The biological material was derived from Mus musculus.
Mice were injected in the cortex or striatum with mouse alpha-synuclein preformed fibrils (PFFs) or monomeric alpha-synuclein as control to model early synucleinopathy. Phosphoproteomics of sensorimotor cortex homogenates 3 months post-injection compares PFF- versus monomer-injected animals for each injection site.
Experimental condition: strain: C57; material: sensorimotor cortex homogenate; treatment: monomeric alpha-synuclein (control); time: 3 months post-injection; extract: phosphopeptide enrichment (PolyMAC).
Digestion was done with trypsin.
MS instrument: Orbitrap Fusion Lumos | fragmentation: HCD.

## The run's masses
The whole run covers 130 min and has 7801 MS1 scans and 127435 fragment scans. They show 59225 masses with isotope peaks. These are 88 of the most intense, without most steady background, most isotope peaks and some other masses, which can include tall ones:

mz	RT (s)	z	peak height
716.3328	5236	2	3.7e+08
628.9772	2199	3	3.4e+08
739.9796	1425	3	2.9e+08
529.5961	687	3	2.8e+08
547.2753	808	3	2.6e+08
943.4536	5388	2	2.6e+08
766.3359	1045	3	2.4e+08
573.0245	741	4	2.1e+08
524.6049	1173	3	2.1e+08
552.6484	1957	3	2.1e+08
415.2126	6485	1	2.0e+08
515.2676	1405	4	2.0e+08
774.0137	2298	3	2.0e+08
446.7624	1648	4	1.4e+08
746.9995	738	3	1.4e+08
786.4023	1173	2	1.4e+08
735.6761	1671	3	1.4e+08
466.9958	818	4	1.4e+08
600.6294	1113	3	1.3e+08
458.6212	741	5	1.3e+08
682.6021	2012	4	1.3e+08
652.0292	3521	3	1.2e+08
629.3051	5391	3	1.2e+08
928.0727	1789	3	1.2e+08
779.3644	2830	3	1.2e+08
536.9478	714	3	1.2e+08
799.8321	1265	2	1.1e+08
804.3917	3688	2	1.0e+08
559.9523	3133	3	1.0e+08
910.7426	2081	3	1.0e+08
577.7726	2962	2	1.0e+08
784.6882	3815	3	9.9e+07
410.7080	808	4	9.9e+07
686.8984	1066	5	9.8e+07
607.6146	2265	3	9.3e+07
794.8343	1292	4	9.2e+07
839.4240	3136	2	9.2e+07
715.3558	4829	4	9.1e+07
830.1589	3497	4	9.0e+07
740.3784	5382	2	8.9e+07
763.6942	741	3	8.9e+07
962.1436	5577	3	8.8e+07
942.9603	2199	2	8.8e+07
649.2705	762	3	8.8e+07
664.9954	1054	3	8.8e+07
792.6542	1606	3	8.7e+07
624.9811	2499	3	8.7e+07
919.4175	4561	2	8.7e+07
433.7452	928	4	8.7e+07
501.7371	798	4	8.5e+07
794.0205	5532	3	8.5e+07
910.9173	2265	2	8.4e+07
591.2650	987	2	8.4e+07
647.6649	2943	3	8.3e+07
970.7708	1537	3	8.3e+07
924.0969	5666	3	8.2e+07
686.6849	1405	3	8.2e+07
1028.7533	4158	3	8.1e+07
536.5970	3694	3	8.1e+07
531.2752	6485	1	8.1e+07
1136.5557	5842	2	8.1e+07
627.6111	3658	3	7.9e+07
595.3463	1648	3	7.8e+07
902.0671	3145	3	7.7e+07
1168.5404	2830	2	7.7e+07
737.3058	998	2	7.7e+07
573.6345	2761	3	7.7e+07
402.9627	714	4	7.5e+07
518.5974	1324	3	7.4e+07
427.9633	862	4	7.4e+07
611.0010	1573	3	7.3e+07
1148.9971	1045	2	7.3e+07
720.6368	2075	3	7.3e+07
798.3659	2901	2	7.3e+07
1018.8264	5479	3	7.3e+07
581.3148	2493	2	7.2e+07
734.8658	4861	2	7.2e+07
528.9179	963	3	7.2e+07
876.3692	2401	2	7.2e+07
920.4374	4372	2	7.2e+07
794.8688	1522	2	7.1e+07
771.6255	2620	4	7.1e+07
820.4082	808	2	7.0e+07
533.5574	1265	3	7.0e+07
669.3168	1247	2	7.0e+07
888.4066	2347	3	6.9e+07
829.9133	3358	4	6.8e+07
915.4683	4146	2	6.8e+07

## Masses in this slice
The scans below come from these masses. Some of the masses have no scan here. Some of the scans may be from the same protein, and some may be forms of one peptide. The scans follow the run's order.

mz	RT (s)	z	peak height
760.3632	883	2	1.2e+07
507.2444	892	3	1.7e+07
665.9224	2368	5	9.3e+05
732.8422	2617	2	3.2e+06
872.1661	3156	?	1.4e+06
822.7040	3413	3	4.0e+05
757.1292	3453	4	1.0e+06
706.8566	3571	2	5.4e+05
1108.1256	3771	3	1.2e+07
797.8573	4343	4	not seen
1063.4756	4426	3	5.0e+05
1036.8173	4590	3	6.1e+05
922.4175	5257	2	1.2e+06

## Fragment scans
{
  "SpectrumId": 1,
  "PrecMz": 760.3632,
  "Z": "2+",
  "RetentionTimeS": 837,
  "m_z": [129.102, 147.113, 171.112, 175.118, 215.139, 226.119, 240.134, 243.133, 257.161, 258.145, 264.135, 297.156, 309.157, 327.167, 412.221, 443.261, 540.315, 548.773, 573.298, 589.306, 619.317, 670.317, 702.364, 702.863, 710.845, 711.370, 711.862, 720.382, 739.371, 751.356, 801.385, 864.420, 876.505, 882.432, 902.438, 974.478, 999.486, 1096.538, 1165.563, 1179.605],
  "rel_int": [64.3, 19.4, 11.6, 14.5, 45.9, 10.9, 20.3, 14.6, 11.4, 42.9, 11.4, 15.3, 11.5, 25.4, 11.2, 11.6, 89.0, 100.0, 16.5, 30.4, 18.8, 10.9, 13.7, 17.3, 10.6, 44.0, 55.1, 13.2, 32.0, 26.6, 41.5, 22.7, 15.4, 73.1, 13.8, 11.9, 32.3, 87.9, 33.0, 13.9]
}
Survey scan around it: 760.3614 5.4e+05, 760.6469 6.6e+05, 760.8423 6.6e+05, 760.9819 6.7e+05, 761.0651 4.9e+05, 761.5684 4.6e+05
Explained peaks: y1 +K at 147.113 | y4 +PAQ at 443.261 | y5 +P at 540.315 | y8 +PRT(ph) at 974.478 | b2 +EL at 243.133 | y1-H2O at 129.102 | y2-H2O at 257.161 | y2-NH3 at 258.145 | y8-H3PO4 at 876.505 | y11-H3PO4 at 1179.605 | b8-H3PO4 at 882.432 | a2 at 215.139 | precursor-H3PO4++ at 711.370 | precursor-H2O++ at 751.356 | internal PAQ at 297.156
Match: ELSSEPRT(ph)PPAQK (highly likely, 90%)

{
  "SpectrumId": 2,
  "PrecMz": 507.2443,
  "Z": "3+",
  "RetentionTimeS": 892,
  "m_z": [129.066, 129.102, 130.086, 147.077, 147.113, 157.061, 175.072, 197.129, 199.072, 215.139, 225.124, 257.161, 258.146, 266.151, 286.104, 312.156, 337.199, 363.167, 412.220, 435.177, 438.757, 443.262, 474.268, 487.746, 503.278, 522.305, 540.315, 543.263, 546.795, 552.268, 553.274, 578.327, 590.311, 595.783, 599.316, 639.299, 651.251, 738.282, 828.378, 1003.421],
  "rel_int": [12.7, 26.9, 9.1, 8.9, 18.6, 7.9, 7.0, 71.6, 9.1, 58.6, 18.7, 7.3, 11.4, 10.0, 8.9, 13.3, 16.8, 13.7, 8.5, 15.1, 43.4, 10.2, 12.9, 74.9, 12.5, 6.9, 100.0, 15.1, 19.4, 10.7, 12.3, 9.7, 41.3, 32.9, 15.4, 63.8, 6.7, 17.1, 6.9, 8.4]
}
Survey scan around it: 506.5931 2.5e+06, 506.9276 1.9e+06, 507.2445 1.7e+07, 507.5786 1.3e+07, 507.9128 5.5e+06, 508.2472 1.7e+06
The same neutral mass as scan 1, at another charge. Shared peaks include that scan's y1, y4 and y5.
Explained peaks: y1 +K at 147.113 | y4 +PAQ at 443.262 | y5 +P at 540.315 | y8++ +PRT(ph) at 487.746 | y9++ +E at 552.268 | y10++ +S at 595.783 | y11++ +S at 639.299 | y1-H2O at 129.102 | y1-NH3 at 130.086 | y2-H2O at 257.161 | y2-NH3 at 258.146 | y8-H3PO4++ at 438.757 | y9-H3PO4++ at 503.278 | y9-H2O++ at 543.263 | y10-H3PO4++ at 546.795 | y11-H3PO4++ at 590.311 | b2-H2O at 225.124 | b3-H2O at 312.156 | a2 at 215.139 | internal SS-CO at 147.077 | internal SS-H2O at 157.061 | internal SS at 175.072 | internal PPA at 266.151 | internal PRT(ph) at 435.177
Match: ELSSEPRT(ph)PPAQK (almost certain, 99%)

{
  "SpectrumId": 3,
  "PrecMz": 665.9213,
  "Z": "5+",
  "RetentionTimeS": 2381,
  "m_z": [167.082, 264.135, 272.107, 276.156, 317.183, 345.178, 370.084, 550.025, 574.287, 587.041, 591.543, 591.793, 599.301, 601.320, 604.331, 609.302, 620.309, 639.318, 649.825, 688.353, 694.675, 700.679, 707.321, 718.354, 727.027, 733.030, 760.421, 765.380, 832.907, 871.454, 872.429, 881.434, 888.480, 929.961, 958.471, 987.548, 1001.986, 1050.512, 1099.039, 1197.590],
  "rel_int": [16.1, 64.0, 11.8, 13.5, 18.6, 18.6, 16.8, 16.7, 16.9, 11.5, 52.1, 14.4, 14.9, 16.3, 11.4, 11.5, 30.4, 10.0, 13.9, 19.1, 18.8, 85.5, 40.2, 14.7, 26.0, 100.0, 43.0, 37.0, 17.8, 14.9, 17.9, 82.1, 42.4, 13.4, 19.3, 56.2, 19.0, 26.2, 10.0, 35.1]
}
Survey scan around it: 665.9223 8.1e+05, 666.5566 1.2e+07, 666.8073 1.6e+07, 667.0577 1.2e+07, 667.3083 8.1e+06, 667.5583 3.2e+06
Explained peaks: y2 +EK at 276.156 | y5 +PVE at 601.320 | y6 +S at 688.353 | y10 at 1197.590 | y10++ at 599.301 | y11++ +T at 649.825 | y12++ +H at 718.354 | y15++ +SAA at 832.907 | y16++ +P at 881.434 | y17++ +P at 929.961 | y17+++ at 620.309 | y18++ +G at 958.471 | y18+++ at 639.318 | y19++ +S at 1001.986 | y20++ +P at 1050.512 | y20+++ at 700.679 | y21++ +P at 1099.039 | y21+++ at 733.030 | y22+++ +P at 765.380 | y16-H2O++ at 872.429
Match: PDDSTVKMASPPPSGPPSAAHTPFHQSPVEEK (highly likely, 90%)

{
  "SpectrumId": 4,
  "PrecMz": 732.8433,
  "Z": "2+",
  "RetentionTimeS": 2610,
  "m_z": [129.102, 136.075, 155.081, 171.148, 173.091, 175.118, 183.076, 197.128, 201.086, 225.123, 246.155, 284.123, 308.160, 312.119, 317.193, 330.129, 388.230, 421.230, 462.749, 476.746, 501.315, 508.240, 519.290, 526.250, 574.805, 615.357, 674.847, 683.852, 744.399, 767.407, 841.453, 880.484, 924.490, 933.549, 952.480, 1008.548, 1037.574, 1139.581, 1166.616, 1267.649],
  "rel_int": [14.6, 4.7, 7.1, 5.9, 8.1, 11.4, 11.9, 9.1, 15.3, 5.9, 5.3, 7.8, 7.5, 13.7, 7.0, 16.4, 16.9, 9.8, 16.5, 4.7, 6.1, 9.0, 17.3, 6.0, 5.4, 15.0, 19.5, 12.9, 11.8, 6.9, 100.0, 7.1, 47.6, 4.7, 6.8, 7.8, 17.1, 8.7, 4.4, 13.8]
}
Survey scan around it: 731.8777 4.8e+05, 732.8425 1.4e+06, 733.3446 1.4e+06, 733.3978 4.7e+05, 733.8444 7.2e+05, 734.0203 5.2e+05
Explained peaks: y1 +R at 175.118 | y2 +A at 246.155 | y3 +A at 317.193 | y4 +A at 388.230 | y5 +I at 501.315 | y6 +N at 615.357 | y7 +E at 744.399 | y8 +P at 841.453 | y8++ at 421.230 | b2 +EA at 201.086 | b3 +E at 330.129 | y9-H3PO4 at 924.490 | y9-H3PO4++ at 462.749 | y10-H3PO4 at 1037.574 | y10-H3PO4++ at 519.290 | y11-H3PO4 at 1166.616 | b2-H2O at 183.076 | b3-H2O at 312.119 | b5-H3PO4 at 526.250 | a2 at 173.091 | precursor-H3PO4++ at 683.852
Match: EAELT(ph)PENIAAAR (almost certain, 99%)

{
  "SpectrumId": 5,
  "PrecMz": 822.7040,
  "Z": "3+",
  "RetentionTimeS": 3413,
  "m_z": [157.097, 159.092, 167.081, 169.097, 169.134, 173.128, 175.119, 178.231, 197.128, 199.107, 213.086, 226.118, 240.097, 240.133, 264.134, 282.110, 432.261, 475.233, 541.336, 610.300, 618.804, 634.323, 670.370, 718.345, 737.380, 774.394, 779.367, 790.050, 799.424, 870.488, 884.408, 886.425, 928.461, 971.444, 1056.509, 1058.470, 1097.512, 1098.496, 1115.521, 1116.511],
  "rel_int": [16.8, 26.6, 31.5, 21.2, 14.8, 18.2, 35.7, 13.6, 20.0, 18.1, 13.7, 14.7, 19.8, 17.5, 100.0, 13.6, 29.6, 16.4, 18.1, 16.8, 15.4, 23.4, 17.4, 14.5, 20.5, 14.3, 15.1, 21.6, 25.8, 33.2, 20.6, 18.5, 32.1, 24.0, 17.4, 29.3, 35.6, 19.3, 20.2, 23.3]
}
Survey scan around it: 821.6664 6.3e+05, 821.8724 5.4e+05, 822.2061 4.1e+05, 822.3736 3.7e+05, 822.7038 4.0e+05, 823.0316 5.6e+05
Explained peaks: y3 +WVK at 432.261 | y5 +SD at 634.323 | y7 +SY at 884.408 | y8 +S at 971.444 | y9 +S at 1058.470 | y10 +G at 1115.521 | b5 at 541.336 | b6 +E at 670.370 | b7 +E at 799.424 | b8 +E at 928.461 | b9 +Q at 1056.509 | y6-H2O at 779.367 | y10-H2O at 1097.512 | precursor-H3PO4+++ at 790.050 | immonium W at 159.092
Match: KVAELEEEQS(ph)QGSSSYSDWVK (more likely than not, 80%) or KVAELEEEQSQGS(ph)SSYSDWVK (less likely, 10%)

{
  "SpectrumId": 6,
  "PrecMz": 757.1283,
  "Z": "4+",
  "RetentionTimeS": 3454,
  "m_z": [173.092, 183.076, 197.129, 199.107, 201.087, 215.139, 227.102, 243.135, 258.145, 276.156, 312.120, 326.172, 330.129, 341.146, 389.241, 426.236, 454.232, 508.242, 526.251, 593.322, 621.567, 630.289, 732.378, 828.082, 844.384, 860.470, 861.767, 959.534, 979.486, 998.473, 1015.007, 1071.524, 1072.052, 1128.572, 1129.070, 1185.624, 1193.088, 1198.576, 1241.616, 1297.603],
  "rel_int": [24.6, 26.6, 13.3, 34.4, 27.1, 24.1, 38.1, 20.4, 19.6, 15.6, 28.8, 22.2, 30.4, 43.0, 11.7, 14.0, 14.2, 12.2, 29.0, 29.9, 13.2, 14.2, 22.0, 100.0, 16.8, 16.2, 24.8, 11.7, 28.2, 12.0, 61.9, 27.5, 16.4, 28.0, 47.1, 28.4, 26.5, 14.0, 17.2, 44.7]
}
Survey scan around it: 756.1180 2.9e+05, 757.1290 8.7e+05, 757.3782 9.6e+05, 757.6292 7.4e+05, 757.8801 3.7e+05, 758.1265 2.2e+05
Explained peaks: y2 +EK at 276.156 | y3 +I at 389.241 | y6 +EDV at 732.378 | y7 +K at 860.470 | y8 +V at 959.534 | y10 +PE at 1185.624 | y10++ at 593.322 | y17++ at 979.486 | y18++ +A at 1015.007 | y20++ +NI at 1128.572 | y21++ +E at 1193.088 | y22++ +P at 1241.616 | y22+++ at 828.082 | y23+++ +T at 861.767 | b2 +EA at 201.087 | b3 +E at 330.129 | y2-H2O at 258.145 | b2-H2O at 183.076 | b3-H2O at 312.120 | b5-H2O at 526.251 | a2 at 173.092 | internal LT-H2O at 197.129 | internal TP at 199.107 | internal LT at 215.139 | internal PE at 227.102 | internal EL at 243.135 | internal PEV at 326.172 | internal PEN at 341.146 | internal PENI at 454.232 | y20++ isotope at 1129.070
Match: EAELTPENIAAAREESEPEVKEDVIEK (almost certain, 99%)

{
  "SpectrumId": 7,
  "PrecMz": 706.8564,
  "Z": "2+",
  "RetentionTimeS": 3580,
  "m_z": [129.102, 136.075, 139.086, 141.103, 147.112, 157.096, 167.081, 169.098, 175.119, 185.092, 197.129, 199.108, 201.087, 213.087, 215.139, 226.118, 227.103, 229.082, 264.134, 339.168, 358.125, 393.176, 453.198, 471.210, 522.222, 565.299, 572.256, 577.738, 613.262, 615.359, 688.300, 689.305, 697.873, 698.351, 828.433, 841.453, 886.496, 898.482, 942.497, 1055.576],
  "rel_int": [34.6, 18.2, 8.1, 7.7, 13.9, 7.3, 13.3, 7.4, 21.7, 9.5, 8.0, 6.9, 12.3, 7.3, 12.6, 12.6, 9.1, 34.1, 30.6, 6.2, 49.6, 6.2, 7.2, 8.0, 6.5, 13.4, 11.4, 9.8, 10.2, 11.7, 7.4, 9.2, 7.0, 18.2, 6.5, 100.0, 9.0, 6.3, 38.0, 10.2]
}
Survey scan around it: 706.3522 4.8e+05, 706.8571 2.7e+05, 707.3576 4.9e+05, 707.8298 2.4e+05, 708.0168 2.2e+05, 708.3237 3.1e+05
Against scan 4, the neutral mass is about 51.97 Da lighter. Recurring here: that scan's y1, y6 and y8.
Explained peaks: y1 +R at 175.119 | y6 at 615.359 | y8 +PE at 841.453 | y9 +T at 942.497 | y10 +L at 1055.576 | b2 +(fo)-EA at 229.082 | b3 +E at 358.125 | b4 +L at 471.210 | b5 +T at 572.256 | b4-H2O at 453.198 | a2 at 201.087 | precursor-NH3++ at 698.351 | internal LT-H2O at 197.129 | internal TP at 199.108 | internal LT at 215.139 | internal PE at 227.103
Match: (fo)-EAELTPENIAAAR (highly likely, 85%)

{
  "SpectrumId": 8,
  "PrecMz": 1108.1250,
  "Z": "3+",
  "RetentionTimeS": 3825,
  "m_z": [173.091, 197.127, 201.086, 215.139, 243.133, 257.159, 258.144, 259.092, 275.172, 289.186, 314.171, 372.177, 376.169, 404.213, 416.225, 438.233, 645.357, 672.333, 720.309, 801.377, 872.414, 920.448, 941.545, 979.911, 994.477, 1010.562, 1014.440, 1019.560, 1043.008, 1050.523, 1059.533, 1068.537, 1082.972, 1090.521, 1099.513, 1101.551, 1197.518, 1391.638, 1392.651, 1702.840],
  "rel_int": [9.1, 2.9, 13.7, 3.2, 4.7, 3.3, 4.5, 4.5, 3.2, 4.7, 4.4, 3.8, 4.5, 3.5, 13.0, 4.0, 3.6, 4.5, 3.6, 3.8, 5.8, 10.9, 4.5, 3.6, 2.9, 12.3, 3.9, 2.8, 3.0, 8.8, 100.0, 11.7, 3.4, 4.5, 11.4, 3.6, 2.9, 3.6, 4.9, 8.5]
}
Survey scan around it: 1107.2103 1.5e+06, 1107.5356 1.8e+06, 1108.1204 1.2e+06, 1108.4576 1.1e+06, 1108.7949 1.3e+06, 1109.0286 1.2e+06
Explained peaks: y2 +QK at 275.172 | y3 +Y at 438.233 | y5 +SF at 672.333 | y6 +E at 801.377 | y7 +A at 872.414 | y9 +TK at 1101.551 | b2 +AE at 201.086 | b3 +L at 314.171 | b10 at 1197.518 | y2-H2O at 257.159 | y2-NH3 at 258.144 | y17-H3PO4++ at 1014.440 | y18-H3PO4++ at 1082.972 | a2 at 173.091 | internal ELE at 372.177
Match: AELEEMEEVHPS(ph)DEEEEETKAESFYQK (more likely than not, 75%) or AELEEMEEVHPSDEEEEET(ph)KAESFYQK (less likely, 15%)
Likely co-fragmented peptide: MPFPVNHGASSEDSLLQDAAK, charge 2, m/z 1107.53; its peaks: y3 at 289.186 | b3 at 376.169 | y4 at 404.213 | y6 at 645.357

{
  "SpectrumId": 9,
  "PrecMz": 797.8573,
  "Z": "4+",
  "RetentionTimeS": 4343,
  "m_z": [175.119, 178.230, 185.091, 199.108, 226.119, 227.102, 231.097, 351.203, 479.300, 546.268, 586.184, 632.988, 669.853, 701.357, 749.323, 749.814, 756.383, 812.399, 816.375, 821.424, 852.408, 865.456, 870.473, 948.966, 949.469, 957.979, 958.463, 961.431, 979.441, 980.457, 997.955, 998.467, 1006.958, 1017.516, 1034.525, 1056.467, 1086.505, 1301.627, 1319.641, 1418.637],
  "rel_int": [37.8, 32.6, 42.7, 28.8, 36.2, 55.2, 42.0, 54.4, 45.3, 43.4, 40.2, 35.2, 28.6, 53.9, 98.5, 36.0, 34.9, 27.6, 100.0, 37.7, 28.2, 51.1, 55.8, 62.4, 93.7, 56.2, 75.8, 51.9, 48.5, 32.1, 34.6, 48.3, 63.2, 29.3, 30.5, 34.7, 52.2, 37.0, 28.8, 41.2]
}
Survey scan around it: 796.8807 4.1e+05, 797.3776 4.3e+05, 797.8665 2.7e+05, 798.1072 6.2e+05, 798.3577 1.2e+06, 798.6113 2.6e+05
Explained peaks: y3 +GFK at 351.203 | y4 +K at 479.300 | y7 +EED at 852.408 | b2 +TE at 231.097 | b7 at 701.357 | b8 +D at 816.375 | b9 +Y at 979.441 | y9-H3PO4 at 1034.525 | y12-H3PO4 at 1319.641 | y19-H3PO4++ at 1006.958 | b9-H2O at 961.431
Match: TEATQGLDYVPSAGTIS(ph)PTSS(ph)LEEDKGFK (less likely, 35%) or TEATQGLDYVPSAGT(ph)ISPTSS(ph)LEEDKGFK (less likely, 10%) or TEATQGLDYVPS(ph)AGTISPTSS(ph)LEEDKGFK (less likely, 10%) or TEATQGLDYVPS(ph)AGTIS(ph)PTSSLEEDKGFK (less likely, 10%)

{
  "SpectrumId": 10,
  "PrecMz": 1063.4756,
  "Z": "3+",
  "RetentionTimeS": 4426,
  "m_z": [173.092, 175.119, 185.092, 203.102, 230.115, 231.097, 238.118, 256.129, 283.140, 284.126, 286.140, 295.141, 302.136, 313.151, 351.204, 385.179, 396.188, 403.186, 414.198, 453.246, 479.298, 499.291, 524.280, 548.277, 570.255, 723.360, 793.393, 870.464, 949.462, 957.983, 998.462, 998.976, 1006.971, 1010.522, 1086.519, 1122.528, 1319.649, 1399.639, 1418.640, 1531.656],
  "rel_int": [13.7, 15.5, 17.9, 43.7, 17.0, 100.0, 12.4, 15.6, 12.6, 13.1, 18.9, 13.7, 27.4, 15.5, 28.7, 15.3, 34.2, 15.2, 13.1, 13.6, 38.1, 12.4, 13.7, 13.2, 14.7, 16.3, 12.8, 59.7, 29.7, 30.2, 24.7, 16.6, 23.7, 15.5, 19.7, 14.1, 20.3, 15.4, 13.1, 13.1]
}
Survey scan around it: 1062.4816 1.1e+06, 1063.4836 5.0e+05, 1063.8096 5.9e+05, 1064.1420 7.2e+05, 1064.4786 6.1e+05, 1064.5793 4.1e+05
Explained peaks: y3 +GFK at 351.204 | y4 +K at 479.298 | y6 +ED at 723.360 | b2 +TE at 231.097 | b3 +A at 302.136 | b4 +T at 403.186 | y12-H3PO4 at 1319.649 | y12-H2O at 1399.639 | y19-H3PO4++ at 1006.971 | b3-H2O at 284.126 | b4-H2O at 385.179 | b6-H2O at 570.255 | a2 at 203.102 | internal AT at 173.092 | internal PS at 185.092 | internal TQ at 230.115 | internal PSA-H2O at 238.118 | internal PSA at 256.129 | internal GLD at 286.140 | internal PSAG at 313.151 | internal QGLD at 414.198
Match: TEATQGLDYVPSAGTIS(ph)PTSS(ph)LEEDKGFK (less likely, 30%) or TEATQGLDYVPSAGTIS(ph)PTS(ph)SLEEDKGFK (less likely, 20%) or TEATQGLDYVPSAGTIS(ph)PT(ph)SSLEEDKGFK (less likely, 10%) or TEATQGLDYVPS(ph)AGTISPTSS(ph)LEEDKGFK (less likely, 5%)

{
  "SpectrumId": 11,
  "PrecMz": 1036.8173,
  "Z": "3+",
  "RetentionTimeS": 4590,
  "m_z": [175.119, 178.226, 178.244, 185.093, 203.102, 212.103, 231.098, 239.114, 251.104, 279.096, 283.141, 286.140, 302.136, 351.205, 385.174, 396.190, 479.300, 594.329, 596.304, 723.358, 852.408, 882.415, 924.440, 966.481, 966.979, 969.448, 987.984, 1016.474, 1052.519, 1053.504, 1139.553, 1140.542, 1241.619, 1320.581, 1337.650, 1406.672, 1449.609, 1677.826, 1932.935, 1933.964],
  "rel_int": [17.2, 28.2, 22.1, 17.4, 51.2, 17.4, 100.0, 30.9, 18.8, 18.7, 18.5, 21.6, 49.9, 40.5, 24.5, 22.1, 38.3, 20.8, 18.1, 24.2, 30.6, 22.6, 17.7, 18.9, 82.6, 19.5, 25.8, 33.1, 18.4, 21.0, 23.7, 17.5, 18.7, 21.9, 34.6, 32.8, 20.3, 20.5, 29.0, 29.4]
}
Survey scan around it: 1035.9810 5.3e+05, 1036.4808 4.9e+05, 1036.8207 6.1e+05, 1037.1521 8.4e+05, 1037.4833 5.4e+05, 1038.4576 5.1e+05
Explained peaks: y3 +GFK at 351.205 | y4 +K at 479.300 | y5 +D at 594.329 | y6 +E at 723.358 | y7 +E at 852.408 | y9 +SL at 1052.519 | y10 +S at 1139.553 | y12 +PT at 1337.650 | b2 +TE at 231.098 | b3 +A at 302.136 | y13-H3PO4 at 1406.672 | y16-H3PO4 at 1677.826 | y19-H3PO4 at 1932.935 | y19-H3PO4++ at 966.979 | b4-H2O at 385.174 | a2 at 203.102 | internal PS at 185.093 | internal DY-CO at 251.104 | internal DY at 279.096 | internal GLD at 286.140
Match: TEATQGLDYVPSAGTIS(ph)PTSSLEEDKGFK (highly likely, 85%)

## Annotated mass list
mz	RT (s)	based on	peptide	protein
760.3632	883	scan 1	ELSSEPRT(ph)PPAQK	Map1a
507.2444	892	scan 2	ELSSEPRT(ph)PPAQK	Map1a
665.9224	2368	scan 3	PDDSTVKMASPPPSGPPSAAHTPFHQSPVEEK	Map1a
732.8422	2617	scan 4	EAELT(ph)PENIAAAR	Map1a
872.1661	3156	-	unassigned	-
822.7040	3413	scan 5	KVAELEEEQS(ph)QGSSSYSDWVK (site uncertain)	Map1a
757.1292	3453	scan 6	EAELTPENIAAAREESEPEVKEDVIEK	Map1a
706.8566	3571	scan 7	(fo)-EAELTPENIAAAR	Map1a
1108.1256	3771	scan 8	AELEEMEEVHPS(ph)DEEEEETKAESFYQK (site uncertain)	Map1a
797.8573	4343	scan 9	TEATQGLDYVPSAGTIS(ph)PTSS(ph)LEEDKGFK (only a guess)	Map1a, if the peptide is right
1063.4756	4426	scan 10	TEATQGLDYVPSAGTIS(ph)PTSS(ph)LEEDKGFK (only a guess)	Map1a, if the peptide is right
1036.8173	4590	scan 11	TEATQGLDYVPSAGTIS(ph)PTSSLEEDKGFK	Map1a
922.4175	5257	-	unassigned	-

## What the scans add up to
- Scans 1, 2, 3, 4, 5, 6, 7, 8 and 11: 7 peptides of Microtubule-associated protein 1A (Map1a, Q9QYR6). These scans cover residues 105-125, 497-509, 629-682, 879-907 and 982-1013 of its 2776 residues. Scans 9 and 10 may belong here too.